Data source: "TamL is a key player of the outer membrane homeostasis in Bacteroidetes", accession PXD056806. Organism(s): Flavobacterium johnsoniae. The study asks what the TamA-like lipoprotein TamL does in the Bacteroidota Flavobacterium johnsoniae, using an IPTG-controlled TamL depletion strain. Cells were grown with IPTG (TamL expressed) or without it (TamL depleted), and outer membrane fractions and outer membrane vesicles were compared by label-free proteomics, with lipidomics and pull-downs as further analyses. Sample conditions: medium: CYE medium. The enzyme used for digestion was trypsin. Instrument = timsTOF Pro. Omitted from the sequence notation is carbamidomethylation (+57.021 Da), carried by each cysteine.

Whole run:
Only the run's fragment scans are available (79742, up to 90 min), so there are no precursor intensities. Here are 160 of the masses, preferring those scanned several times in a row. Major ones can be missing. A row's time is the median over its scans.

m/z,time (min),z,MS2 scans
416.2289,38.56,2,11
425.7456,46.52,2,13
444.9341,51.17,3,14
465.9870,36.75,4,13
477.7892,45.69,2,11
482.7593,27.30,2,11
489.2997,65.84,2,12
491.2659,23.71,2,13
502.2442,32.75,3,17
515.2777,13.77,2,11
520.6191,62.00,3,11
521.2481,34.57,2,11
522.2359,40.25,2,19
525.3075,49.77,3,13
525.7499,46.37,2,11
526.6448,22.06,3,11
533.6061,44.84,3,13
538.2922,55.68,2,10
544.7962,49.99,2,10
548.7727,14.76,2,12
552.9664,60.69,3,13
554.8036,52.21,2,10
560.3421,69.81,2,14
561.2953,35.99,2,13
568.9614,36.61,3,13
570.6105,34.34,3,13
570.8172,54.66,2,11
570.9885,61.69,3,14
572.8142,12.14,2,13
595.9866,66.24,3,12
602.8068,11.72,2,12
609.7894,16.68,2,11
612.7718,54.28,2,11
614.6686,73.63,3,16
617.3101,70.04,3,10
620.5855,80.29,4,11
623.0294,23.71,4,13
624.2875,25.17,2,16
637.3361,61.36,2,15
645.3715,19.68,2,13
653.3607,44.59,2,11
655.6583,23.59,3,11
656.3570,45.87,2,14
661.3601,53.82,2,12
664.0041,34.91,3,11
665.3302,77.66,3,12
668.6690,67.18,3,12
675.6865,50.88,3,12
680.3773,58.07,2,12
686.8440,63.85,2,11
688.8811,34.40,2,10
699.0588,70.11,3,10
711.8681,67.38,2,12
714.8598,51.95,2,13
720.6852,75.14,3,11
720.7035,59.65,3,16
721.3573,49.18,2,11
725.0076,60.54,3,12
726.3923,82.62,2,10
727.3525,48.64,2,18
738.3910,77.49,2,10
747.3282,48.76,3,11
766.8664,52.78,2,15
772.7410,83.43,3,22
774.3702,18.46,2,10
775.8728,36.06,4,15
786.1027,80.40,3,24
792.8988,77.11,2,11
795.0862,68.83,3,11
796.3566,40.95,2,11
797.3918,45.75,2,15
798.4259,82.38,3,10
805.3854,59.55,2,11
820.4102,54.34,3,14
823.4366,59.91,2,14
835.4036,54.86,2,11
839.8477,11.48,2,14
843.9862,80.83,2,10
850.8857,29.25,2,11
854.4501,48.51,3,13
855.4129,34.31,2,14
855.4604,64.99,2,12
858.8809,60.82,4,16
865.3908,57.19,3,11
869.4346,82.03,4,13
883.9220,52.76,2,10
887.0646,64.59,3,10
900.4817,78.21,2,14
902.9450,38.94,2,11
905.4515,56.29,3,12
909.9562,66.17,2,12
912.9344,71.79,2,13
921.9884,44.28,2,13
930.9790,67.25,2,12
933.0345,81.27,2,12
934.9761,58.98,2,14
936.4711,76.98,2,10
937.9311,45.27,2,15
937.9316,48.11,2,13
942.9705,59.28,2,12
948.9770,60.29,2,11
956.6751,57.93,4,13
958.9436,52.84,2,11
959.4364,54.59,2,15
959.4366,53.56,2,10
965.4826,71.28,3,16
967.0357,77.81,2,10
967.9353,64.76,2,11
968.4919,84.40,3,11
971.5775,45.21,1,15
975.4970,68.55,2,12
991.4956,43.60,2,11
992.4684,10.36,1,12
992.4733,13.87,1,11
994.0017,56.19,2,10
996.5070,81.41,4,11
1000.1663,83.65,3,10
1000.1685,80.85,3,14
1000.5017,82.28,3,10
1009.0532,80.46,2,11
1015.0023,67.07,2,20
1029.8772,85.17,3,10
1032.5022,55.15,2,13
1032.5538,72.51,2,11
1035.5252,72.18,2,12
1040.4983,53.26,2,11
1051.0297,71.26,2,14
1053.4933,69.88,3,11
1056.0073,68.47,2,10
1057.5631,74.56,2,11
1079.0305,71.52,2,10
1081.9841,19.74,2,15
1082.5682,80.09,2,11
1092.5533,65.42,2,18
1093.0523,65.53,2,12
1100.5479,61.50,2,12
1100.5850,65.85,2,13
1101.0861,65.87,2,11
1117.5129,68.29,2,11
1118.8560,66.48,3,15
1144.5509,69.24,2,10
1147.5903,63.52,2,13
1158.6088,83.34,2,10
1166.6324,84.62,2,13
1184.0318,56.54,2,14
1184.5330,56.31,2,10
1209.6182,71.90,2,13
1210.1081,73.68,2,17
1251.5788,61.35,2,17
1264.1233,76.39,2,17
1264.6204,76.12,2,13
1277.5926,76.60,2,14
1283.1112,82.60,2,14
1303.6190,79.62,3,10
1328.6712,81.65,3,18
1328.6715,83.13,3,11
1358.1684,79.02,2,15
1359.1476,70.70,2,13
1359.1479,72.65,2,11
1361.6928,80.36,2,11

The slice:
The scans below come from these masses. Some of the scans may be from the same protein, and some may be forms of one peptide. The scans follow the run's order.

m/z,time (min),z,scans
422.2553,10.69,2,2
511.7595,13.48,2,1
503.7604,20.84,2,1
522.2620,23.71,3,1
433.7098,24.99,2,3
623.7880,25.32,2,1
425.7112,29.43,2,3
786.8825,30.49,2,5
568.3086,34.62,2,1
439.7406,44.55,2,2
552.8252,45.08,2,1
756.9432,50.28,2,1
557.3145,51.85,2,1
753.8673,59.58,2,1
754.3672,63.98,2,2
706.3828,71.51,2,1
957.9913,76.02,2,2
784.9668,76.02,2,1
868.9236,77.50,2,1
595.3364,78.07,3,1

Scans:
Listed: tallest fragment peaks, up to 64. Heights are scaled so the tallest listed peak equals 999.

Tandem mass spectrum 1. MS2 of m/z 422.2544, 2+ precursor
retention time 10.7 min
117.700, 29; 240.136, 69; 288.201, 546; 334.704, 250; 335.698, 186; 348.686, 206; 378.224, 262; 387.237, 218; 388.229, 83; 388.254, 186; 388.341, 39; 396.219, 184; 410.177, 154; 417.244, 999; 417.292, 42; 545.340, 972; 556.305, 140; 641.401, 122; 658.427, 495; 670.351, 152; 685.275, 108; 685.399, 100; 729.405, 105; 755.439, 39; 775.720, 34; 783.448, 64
Proposed peptide: ANLKEIR
P(correct): 0.98
Also possible: none close
Annotated peaks: {"y3": 417.244, "y4": 545.340, "y2": 288.201, "y5": 658.427, "y6-NH3++": 378.224, "b5": 556.305, "y5-NH3": 641.401, "y6-NH3": 755.439}

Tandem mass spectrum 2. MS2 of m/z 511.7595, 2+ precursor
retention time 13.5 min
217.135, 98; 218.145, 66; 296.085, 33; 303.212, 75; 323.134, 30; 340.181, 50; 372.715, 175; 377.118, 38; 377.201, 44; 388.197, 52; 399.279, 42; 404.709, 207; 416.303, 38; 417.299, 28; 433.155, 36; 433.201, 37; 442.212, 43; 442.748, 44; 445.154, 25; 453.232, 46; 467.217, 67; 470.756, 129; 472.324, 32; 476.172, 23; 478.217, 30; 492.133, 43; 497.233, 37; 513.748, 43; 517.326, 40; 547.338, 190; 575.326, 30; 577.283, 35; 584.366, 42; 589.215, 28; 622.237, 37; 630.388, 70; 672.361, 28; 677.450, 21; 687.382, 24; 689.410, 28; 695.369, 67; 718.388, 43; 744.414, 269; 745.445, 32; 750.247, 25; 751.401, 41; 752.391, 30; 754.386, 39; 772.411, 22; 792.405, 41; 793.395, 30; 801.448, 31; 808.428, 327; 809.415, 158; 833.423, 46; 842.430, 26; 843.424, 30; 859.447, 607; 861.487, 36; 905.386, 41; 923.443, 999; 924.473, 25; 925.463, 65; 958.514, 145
Proposed peptide: VDGGM[+15.9949]MLKR
P(correct): 0.98
Also possible: none close
Annotated peaks: {"y8": 923.443, "y8-CH4SO": 859.447, "y7": 808.428, "y7-CH4SO": 744.414, "y7++": 404.709, "y4": 547.338, "y7-CH4SO++": 372.715, "y2": 303.212, "y6": 751.401, "y3": 416.303, "b6-H2O": 589.215, "b5": 476.172}

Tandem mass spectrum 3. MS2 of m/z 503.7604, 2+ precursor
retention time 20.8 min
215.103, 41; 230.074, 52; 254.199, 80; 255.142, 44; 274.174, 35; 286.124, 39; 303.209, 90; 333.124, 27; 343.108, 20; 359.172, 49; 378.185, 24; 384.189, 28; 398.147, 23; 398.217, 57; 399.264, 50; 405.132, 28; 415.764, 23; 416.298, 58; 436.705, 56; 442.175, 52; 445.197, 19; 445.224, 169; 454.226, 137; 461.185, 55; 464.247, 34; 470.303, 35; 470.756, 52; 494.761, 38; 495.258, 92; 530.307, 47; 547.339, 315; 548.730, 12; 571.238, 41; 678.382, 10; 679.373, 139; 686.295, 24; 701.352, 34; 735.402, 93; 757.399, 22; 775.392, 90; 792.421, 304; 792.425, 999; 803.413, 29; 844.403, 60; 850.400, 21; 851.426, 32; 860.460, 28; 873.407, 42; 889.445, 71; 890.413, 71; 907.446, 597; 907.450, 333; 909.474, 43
Compared with scan 2, this peptide measures about 16.00 Da lighter. Shared peaks include that scan's y2, y3 and y4. Shifted by that mass: that scan's y6 to 735.402, y7 to 792.421, y8 to 907.450.
Proposed peptide: VDGGMMLKR
P(correct): 0.99
Also possible: none close
Annotated peaks: {"y8": 907.450, "y4": 547.339, "y7": 792.421, "y8-H2O++": 445.224, "y8++": 454.226, "y6": 735.402, "precursor-NH3++": 495.258, "y2": 303.209, "y7-NH3": 775.392, "y8-H2O": 889.445, "y8-NH3": 890.413, "y3": 416.298, "b5-H2O": 442.175, "y4-NH3": 530.307, "b2": 215.103, "precursor-H2O++": 494.761, "y4++": 274.174, "b7-H2O": 686.295, "y5": 678.382}

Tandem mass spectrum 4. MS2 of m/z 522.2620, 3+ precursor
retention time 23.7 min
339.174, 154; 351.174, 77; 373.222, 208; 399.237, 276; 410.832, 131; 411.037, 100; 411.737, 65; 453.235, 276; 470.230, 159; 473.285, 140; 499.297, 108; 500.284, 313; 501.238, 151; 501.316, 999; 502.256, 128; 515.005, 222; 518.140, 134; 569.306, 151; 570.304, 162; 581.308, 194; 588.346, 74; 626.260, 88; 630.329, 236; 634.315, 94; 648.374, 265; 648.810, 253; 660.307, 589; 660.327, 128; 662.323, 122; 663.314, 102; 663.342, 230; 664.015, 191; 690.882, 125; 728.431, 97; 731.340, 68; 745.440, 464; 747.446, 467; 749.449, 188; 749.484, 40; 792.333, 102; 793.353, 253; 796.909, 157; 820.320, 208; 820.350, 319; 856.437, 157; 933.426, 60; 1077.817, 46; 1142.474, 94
Proposed peptide: RLETCCPFPTKR
P(correct): 0.99
Also possible: none close
Annotated peaks: {"y4": 501.316, "b5": 660.307, "y6": 745.440, "b6": 820.350, "b4": 500.284, "b3": 399.237, "y7++": 453.235, "y5": 648.374, "y6++": 373.222, "y11+++": 470.230}

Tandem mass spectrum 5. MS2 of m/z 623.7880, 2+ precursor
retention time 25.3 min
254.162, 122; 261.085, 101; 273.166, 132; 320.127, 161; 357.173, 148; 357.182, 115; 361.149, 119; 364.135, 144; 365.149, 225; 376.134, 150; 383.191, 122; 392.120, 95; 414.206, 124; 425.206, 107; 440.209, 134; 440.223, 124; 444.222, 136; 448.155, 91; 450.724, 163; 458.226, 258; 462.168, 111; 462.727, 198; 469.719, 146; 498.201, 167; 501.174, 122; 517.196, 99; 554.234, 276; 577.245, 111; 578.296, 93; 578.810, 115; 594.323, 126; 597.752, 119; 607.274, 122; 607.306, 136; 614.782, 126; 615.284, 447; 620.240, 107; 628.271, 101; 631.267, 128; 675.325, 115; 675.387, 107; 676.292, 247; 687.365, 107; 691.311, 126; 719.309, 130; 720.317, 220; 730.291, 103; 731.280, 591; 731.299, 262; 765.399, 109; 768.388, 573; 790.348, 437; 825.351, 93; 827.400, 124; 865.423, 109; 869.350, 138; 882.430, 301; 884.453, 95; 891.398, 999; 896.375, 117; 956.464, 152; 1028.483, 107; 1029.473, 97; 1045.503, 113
Proposed peptide: SNYNTLEYSR
P(correct): 0.90
Also possible: none close
Annotated peaks: {"y6": 768.388, "precursor-NH3++": 615.284, "y7": 882.430, "b6-NH3": 676.292, "b3": 365.149, "precursor-H2O++": 614.782, "y8": 1045.503, "b4-NH3": 462.168, "y3": 425.206, "y8-NH3": 1028.483}
Probable co-eluting peptide: DLQTAM[+15.9949]QGDPR (2+), giving y4 444.222, b4 458.226, y6 719.309, y7 790.348, y8 891.398

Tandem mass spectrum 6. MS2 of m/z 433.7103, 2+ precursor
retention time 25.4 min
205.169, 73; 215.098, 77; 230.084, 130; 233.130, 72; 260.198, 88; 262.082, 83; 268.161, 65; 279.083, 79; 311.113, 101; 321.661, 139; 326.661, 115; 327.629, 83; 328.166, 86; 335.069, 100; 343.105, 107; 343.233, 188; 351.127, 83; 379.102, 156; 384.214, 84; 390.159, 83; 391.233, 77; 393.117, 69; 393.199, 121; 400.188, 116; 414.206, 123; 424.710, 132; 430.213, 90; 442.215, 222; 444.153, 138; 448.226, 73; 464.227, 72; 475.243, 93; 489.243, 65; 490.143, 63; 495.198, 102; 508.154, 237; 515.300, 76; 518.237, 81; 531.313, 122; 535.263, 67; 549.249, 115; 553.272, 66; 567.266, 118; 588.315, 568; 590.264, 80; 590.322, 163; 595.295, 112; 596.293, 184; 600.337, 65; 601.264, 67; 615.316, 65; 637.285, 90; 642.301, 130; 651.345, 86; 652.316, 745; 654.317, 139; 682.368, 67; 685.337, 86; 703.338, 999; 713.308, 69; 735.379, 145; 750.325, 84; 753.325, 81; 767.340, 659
Against scan 2, this peptide measures about 156.10 Da lighter. Moved by the same mass, divided by the ion's charge: that scan's y3 to 260.198 (y2 here), y4 to 391.233 (y3 here), y6 to 595.295 (y5 here), y7 to 652.316 (y6 here), y7++ to 326.661 (y6++ here).
Proposed peptide: VDGGM[+15.9949]MLK
P(correct): 0.70
Also possible: VDGGMM[+15.9949]LK, 0.30
The doubt is over which residue is modified.
Annotated peaks for the first candidate: {"y6": 652.316, "y7": 767.340, "y6-CH4SO": 588.315, "precursor-H2O++": 424.710, "y6++": 326.661, "y5": 595.295, "y2": 260.198, "y7-NH3": 750.325, "b2": 215.098, "y3": 391.233}

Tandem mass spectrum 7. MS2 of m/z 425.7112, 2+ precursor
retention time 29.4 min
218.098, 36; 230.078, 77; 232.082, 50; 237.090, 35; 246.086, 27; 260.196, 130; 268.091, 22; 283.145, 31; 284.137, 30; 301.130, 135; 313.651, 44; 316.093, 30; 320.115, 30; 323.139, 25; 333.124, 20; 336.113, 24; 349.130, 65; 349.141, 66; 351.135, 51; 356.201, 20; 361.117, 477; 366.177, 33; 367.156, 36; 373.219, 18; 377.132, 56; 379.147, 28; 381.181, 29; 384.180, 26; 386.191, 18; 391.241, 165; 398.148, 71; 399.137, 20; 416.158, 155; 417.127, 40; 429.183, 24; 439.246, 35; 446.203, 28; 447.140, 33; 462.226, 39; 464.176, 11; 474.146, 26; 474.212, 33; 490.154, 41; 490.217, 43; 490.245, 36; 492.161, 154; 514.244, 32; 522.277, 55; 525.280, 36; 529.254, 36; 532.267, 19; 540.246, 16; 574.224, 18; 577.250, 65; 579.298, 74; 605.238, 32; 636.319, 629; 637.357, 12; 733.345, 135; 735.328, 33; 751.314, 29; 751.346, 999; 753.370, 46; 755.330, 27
Against scan 3, the neutral mass is about 156.10 Da lighter. Shifted by that mass: scan 3's y3 to 260.196 (y2 here), y4 to 391.241 (y3 here), y5 to 522.277 (y4 here), y6 to 579.298 (y5 here), y7 to 636.319 (y6 here).
Proposed peptide: VDGGMMLK
P(correct): 0.99
Also possible: none close
Annotated peaks: {"y7": 751.346, "y6": 636.319, "int(DGGM)": 361.117, "y3": 391.241, "y2": 260.196, "int(DGG)": 230.078, "y5": 579.298, "int(GGMM)": 377.132, "y4": 522.277}

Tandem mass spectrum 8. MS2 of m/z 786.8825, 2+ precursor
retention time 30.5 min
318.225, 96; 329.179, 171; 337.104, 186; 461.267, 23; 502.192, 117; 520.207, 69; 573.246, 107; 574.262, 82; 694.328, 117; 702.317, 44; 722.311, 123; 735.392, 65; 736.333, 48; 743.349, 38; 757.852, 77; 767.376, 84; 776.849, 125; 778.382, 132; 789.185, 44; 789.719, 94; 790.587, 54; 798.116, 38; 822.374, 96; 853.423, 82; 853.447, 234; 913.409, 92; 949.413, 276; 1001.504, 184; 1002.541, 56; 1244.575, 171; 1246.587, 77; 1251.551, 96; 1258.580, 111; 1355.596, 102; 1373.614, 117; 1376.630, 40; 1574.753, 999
Proposed peptide: AKEEDFTQYGSVAK
P(correct): 0.99
Also possible: none close
Annotated peaks: {"b8": 949.413, "y8": 853.447, "b3": 329.179, "y11": 1244.575, "y12": 1373.614, "b5": 573.246, "b12": 1355.596, "y5": 461.267}

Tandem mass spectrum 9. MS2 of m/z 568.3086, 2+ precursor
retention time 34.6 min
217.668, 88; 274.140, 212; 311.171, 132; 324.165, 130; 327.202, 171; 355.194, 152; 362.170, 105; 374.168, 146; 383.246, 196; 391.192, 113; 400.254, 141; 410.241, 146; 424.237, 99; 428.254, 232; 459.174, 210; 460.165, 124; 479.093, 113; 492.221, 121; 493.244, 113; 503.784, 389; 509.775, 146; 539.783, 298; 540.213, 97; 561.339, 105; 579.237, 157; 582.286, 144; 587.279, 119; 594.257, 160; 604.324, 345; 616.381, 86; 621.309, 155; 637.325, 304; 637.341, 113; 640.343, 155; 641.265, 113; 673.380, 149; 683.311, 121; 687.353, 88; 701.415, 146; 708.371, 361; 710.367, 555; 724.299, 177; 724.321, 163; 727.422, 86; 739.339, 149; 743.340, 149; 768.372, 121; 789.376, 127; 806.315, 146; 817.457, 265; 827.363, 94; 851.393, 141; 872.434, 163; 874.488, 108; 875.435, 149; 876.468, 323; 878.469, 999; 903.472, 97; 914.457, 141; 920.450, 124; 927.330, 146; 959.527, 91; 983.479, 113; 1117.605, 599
Proposed peptide: EKGLAFVDTR
P(correct): 0.99
Also possible: none close
Annotated peaks: {"y8": 878.469, "y9++": 503.784, "y6": 708.371, "y5": 637.325, "b4": 428.254, "y3-NH3": 374.168, "b4-H2O": 410.241, "a4": 400.254, "y3": 391.192, "int(FVD)": 362.170, "b7-H2O": 727.422}

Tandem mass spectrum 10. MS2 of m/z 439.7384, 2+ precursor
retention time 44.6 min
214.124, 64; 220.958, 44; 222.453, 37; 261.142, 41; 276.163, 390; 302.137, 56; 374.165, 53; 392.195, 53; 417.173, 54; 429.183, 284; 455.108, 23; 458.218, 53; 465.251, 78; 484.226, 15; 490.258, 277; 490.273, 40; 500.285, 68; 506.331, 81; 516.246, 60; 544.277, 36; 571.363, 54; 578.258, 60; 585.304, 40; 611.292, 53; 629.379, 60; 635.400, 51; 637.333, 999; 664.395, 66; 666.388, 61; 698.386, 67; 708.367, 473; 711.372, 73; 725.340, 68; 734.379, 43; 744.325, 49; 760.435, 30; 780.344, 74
Proposed peptide: GLAFVDTR
P(correct): 0.99
Also possible: none close
Annotated peaks: {"y5": 637.333, "y6": 708.367, "y2": 276.163, "y4": 490.258, "y3-NH3": 374.165, "b6-H2O": 585.304}

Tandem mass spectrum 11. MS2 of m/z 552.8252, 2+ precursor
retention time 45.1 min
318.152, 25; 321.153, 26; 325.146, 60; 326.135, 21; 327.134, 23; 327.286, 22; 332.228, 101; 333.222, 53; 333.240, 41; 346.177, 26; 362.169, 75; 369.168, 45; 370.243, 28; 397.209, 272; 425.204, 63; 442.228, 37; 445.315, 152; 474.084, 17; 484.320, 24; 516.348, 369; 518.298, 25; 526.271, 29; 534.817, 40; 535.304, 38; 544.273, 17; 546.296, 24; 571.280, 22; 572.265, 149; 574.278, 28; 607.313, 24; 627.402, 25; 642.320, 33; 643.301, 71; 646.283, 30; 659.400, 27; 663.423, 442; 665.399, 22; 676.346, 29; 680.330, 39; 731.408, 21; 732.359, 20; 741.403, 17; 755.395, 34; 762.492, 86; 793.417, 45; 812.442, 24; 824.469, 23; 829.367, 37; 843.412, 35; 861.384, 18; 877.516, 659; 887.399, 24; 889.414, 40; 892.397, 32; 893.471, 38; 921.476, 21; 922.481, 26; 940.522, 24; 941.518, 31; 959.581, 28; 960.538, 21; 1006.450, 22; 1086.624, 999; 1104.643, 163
Proposed peptide: QVDVFAIGKK
P(correct): 0.99
Also possible: none close
Annotated peaks: {"y8": 877.516, "y6": 663.423, "y5": 516.348, "precursor": 1104.643, "y4": 445.315, "b5-NH3": 572.265, "y3": 332.228, "y7": 762.492, "int(DVF)": 362.169, "b6-NH3": 643.301, "b4-NH3": 425.204, "b3-H2O": 325.146, "b4": 442.228, "b7-H2O": 755.395, "b6-H2O": 642.320, "b9-NH3": 941.518, "int(AIGK)": 370.243, "b8-H2O": 812.442, "b9-H2O": 940.522, "b5-H2O": 571.280, "b3-NH3": 326.135}

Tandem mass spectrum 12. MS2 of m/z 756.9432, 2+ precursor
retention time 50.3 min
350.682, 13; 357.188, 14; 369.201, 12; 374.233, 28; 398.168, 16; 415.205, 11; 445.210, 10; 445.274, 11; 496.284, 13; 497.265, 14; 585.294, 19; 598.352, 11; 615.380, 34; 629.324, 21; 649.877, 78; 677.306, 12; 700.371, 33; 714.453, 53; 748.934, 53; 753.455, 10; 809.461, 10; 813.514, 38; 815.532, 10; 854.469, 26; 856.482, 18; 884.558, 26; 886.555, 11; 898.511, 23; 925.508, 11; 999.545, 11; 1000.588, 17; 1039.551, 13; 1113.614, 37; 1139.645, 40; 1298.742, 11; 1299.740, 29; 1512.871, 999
Proposed peptide: TIGKNDAVVGLANIK
P(correct): 0.99
Also possible: none close
Annotated peaks: {"precursor": 1512.871, "y13++": 649.877, "y7": 714.453, "b12": 1139.645, "y8": 813.514, "y11": 1113.614, "y6": 615.380, "b7": 700.371, "y3": 374.233, "y9": 884.558, "b9": 898.511, "b6": 629.324, "b5-NH3": 497.265, "b7++": 350.682, "b5-H2O": 496.284, "y4": 445.274, "y13": 1298.742, "y6-NH3": 598.352}

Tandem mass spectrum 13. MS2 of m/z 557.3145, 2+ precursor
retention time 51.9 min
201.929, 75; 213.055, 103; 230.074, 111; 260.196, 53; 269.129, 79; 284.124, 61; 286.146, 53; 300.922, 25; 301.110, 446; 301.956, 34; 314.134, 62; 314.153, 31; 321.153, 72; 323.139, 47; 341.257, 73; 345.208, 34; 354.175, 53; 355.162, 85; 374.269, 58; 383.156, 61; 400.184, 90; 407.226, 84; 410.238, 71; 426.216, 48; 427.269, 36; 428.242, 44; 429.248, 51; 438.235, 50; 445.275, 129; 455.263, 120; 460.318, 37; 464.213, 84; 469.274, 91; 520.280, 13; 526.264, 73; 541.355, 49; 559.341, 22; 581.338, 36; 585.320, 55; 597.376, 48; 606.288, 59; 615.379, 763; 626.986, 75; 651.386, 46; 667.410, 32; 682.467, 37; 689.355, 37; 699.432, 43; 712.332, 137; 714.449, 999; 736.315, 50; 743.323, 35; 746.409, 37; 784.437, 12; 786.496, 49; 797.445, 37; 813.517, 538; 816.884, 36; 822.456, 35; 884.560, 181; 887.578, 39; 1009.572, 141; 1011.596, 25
Compared with scan 12, the neutral mass is about 399.26 Da lighter. Recurring here: that scan's y4, y6, y7, y8 and y9. Shifted by that mass: scan 12's b7 to 301.110 (b3 here).
Proposed peptide: NDAVVGLANIK
P(correct): 0.99
Also possible: none close
Annotated peaks: {"y7": 714.449, "y6": 615.379, "y8": 813.517, "b3": 301.110, "y9": 884.560, "y4": 445.275, "b2": 230.074, "b4": 400.184, "b4-NH3": 383.156, "y2": 260.196}

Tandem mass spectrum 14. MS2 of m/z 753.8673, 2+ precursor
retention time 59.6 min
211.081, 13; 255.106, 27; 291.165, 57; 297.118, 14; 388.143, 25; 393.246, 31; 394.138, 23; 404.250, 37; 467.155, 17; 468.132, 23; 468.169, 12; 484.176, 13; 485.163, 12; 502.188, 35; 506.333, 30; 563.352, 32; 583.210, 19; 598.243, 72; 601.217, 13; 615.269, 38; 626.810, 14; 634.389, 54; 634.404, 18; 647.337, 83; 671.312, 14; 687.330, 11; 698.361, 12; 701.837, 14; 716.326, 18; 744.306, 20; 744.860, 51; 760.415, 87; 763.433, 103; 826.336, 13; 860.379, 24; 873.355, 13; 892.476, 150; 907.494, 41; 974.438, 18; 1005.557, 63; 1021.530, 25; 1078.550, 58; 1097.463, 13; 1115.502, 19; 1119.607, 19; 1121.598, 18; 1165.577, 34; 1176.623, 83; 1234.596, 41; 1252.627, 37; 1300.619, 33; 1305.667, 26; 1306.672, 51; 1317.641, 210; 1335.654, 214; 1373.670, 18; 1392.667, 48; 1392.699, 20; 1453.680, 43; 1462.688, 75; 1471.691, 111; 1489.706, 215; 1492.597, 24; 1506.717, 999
Proposed peptide: NSEGNLEEAGLFVK
P(correct): 0.90
Also possible: none close
Annotated peaks: {"y8": 892.476, "y7": 763.433, "y11": 1176.623, "b6-NH3": 598.243, "y9": 1005.557, "y6": 634.389, "precursor-H2O++": 744.860, "b6": 615.269, "b5": 502.188, "y5": 563.352, "y3": 393.246, "y4": 506.333, "y12": 1305.667, "b4": 388.143, "b7": 744.306, "y13": 1392.699, "y10": 1119.607, "b8": 873.355, "b11-NH3": 1097.463, "b5-H2O": 484.176, "b5-NH3": 485.163}

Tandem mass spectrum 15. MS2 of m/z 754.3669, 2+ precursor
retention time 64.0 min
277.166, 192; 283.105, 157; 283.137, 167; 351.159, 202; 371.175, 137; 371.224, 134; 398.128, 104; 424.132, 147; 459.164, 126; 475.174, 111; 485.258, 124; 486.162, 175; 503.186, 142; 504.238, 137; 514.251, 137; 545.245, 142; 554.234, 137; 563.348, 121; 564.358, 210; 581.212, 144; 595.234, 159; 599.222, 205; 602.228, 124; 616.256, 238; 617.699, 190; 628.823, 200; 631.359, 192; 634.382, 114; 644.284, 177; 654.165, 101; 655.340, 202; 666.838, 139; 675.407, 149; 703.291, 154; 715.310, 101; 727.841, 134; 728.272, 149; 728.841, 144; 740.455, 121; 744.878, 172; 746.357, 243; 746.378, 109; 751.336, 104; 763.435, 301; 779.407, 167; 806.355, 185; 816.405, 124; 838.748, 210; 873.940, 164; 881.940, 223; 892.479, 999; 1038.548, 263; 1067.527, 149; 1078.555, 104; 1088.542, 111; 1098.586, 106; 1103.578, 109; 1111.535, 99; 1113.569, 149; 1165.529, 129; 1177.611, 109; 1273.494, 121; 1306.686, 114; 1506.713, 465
Against scan 14, this peptide measures about 1.00 Da heavier. Shared peaks include that scan's y5, y7 and y8. Moved by the same mass: scan 14's b6 to 616.256, y11 to 1177.611.
Proposed peptide: NSEGN[+0.9840]LEEAGLFVK
P(correct): 0.65
Also possible: N[+0.9840]SEGNLEEAGLFVK, 0.10
The doubt is over which residue is modified.
Annotated peaks for the first candidate: {"y8": 892.479, "y7": 763.435, "b6": 616.256, "b7-NH3": 728.272, "y5": 563.348, "y11": 1177.611}

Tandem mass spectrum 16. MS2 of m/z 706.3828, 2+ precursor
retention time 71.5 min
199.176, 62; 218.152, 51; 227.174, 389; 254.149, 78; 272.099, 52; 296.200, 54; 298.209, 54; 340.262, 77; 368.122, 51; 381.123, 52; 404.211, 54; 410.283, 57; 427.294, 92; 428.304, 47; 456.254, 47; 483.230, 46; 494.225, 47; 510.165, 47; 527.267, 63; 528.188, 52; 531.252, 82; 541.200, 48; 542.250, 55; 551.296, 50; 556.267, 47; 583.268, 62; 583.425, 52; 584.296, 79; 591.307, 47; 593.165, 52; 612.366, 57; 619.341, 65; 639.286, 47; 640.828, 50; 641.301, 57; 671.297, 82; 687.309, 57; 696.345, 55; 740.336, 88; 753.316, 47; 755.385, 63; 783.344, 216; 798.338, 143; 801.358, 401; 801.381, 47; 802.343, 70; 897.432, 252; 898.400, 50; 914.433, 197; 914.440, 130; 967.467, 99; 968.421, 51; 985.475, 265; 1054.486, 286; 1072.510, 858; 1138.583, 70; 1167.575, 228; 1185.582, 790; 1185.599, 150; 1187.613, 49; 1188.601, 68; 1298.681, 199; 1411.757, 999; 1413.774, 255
Proposed peptide: LLLSAINN[-17.0265]WEQK
P(correct): 0.55
Also possible: LLLSAIN[-17.0265]NWEQK, 0.15
The doubt is over which residue is modified.
Annotated peaks for the first candidate: {"precursor": 1411.757, "y9": 1072.510, "y10": 1185.582, "y6": 801.358, "b2": 227.174, "y9-H2O": 1054.486, "y8": 985.475, "y10-H2O": 1167.575, "y6-H2O": 783.344, "y11": 1298.681, "y7": 914.433, "y8-H2O": 967.467, "b4": 427.294, "y10-H2O++": 584.296, "b3": 340.262, "y5": 687.309, "y3": 404.211, "y11-H2O++": 640.828}

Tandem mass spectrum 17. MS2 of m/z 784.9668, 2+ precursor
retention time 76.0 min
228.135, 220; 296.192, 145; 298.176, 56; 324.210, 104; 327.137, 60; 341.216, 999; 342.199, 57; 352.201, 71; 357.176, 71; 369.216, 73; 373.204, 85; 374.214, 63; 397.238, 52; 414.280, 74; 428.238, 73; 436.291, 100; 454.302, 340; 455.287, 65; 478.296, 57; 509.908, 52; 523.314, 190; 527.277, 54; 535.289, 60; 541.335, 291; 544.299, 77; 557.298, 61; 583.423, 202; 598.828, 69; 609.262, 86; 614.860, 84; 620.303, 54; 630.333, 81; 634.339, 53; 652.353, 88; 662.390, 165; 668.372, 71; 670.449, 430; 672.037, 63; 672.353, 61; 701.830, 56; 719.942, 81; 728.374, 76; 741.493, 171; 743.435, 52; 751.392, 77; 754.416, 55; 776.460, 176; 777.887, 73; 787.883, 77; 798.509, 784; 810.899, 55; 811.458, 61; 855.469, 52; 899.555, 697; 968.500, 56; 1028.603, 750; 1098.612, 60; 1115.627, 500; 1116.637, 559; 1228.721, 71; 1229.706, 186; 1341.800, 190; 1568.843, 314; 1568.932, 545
Proposed peptide: INLLSETGASPLLIK
P(correct): 0.99
Also possible: none close
Annotated peaks: {"b3": 341.216, "y8": 798.509, "y10": 1028.603, "y9": 899.555, "y11 iso1": 1116.637, "precursor": 1568.932, "y11": 1115.627, "y6": 670.449, "b4": 454.302, "b5": 541.335, "b2": 228.135, "y5": 583.423, "y13": 1341.800, "precursor-NH3++": 776.460, "y7": 741.493, "y13-H2O++": 662.390, "b4-H2O": 436.291, "y12++": 614.860, "int(ASPL)": 369.216, "y12": 1228.721, "y11-NH3": 1098.612, "int(SPL)": 298.176, "b10-H2O": 968.500}

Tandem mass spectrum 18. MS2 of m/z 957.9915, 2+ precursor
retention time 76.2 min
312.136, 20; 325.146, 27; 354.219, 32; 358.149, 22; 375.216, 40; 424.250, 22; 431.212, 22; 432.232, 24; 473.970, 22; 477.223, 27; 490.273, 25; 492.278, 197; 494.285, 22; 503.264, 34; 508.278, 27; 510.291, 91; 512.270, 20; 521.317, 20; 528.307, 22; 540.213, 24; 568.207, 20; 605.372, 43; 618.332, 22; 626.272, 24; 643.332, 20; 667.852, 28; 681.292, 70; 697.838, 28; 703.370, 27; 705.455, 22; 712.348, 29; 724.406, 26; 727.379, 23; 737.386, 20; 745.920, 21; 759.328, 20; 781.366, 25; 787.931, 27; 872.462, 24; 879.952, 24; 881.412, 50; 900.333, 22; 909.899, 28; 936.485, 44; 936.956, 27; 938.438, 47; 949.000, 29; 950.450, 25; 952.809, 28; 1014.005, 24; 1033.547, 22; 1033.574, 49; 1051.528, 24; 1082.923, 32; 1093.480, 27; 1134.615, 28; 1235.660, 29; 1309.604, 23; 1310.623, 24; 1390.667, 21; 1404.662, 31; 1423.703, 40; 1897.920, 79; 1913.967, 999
Proposed peptide: unassigned
A peptide near this m/z would explain some peaks: TGFDM[+15.9949]IVTGSGQVIPFTK (2+), giving y4 492.278, b5 568.207, b6 681.292, b8 881.412, y10 1033.574, y11 1134.615, b13 1309.604

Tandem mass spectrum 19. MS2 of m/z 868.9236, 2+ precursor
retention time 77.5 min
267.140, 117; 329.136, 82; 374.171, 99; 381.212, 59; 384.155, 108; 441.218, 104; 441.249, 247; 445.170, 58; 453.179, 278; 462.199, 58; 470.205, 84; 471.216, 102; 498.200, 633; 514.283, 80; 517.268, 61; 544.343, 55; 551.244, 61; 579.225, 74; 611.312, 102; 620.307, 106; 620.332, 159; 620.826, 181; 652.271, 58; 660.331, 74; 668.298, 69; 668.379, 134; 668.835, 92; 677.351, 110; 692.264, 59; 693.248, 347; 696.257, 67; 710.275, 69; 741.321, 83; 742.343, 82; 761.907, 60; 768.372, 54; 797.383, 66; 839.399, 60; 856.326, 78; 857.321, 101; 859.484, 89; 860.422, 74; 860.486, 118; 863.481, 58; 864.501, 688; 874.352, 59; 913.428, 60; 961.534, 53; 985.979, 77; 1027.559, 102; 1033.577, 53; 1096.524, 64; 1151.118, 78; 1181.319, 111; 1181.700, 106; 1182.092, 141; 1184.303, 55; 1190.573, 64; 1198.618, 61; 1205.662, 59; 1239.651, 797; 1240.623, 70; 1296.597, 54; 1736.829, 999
Proposed peptide: YGYNPDYPVNIFFK
P(correct): 0.90
Also possible: none close
Annotated peaks: {"precursor": 1736.829, "y10": 1239.651, "y7": 864.501, "b4": 498.200, "b6-NH3": 693.248, "y3": 441.249, "y10++": 620.332, "y5": 668.379, "y11++": 677.351, "b3": 384.155, "y10-H2O++": 611.312, "y8": 1027.559, "y11-NH3++": 668.835, "a4": 470.205, "y8++": 514.283, "b7-NH3": 856.326, "precursor-NH3++": 860.422, "b6": 710.275, "b6-H2O": 692.264, "b11": 1296.597}

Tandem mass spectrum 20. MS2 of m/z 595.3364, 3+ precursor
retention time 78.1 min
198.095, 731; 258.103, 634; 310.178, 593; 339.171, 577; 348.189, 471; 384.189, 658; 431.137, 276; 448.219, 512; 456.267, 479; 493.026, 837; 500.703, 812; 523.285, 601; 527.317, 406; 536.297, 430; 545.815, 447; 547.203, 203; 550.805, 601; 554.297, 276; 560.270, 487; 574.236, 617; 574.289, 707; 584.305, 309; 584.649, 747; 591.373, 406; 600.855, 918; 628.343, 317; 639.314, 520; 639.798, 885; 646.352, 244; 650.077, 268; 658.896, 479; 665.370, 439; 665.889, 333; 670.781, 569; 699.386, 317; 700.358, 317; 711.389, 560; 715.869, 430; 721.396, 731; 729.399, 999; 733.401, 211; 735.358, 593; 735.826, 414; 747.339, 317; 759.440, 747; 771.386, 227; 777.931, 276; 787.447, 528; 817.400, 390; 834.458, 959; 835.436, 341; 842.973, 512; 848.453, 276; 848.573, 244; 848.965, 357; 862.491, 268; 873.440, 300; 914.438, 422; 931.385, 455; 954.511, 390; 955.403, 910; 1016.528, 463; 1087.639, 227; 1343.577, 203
Proposed peptide: VNLQEILNTLEVDRK
P(correct): 0.90
Also possible: none close
Annotated peaks: {"y12++": 729.399, "y14-NH3++": 834.458, "y10++": 600.855, "y6": 759.440, "b3-NH3": 310.178, "y14++": 842.973, "y11++": 665.370, "y5-H2O": 628.343, "b5": 584.305, "y5": 646.352}

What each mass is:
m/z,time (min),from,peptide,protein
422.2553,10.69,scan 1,ANLKEIR,atpG
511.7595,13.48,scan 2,VDGGM[+15.9949]MLKR,rplV
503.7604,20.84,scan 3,VDGGMMLKR,rplV
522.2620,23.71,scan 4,RLETCCPFPTKR,Hypothetical lipoprotein (A5FE51)
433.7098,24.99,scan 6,VDGGM[+15.9949]MLK (site uncertain),rplV
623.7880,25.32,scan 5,SNYNTLEYSR,histidine kinase (A0A1M5U682)
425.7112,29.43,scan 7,VDGGMMLK,rplV
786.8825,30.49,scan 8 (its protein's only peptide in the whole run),AKEEDFTQYGSVAK,Lactate utilization protein B/C (A0A1M5PEW1) (rests on one peptide)
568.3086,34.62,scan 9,EKGLAFVDTR,Hypothetical lipoprotein (A5FLS2)
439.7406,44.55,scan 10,GLAFVDTR,Hypothetical lipoprotein (A5FLS2)
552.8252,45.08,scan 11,QVDVFAIGKK,atpG
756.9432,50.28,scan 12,TIGKNDAVVGLANIK,Hypothetical lipoprotein (A5FLS2)
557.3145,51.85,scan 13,NDAVVGLANIK,Hypothetical lipoprotein (A5FLS2)
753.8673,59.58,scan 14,NSEGNLEEAGLFVK,rplV
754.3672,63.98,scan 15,NSEGN[+0.9840]LEEAGLFVK (uncertain),"rplV, if the peptide is right"
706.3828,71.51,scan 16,LLLSAINN[-17.0265]WEQK (uncertain),"rplV, if the peptide is right"
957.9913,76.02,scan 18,no label,-
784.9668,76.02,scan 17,INLLSETGASPLLIK,Hypothetical lipoprotein (A5FLS2)
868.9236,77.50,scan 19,YGYNPDYPVNIFFK,Hypothetical lipoprotein (A5FE51)
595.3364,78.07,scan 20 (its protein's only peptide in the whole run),VNLQEILNTLEVDRK,Galanin (A0A1M5Q1S0) (rests on one peptide)

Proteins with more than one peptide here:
- Scans 1 and 11: 2 peptides of ATP synthase gamma chain (atpG, A5FL19). These scans cover residues 2-8 and 111-120 of its 286 residues.
- Scans 2, 3, 6, 7 and 14: 3 peptides of Large ribosomal subunit protein uL22 (rplV, A5FMZ5). These scans cover residues 79-92 and 96-104 of its 137 residues. Scans 15 and 16 may belong here too.
- Scans 4 and 19: 2 peptides of Hypothetical lipoprotein (Fjoh_3511, A5FE51). These scans cover residues 53-66 and 94-105 of its 150 residues.
- Scans 9, 10, 12, 13 and 17: 5 peptides of Hypothetical lipoprotein (Fjoh_0820, A5FLS2). These scans cover residues 278-292, 315-329 and 439-448 of its 524 residues.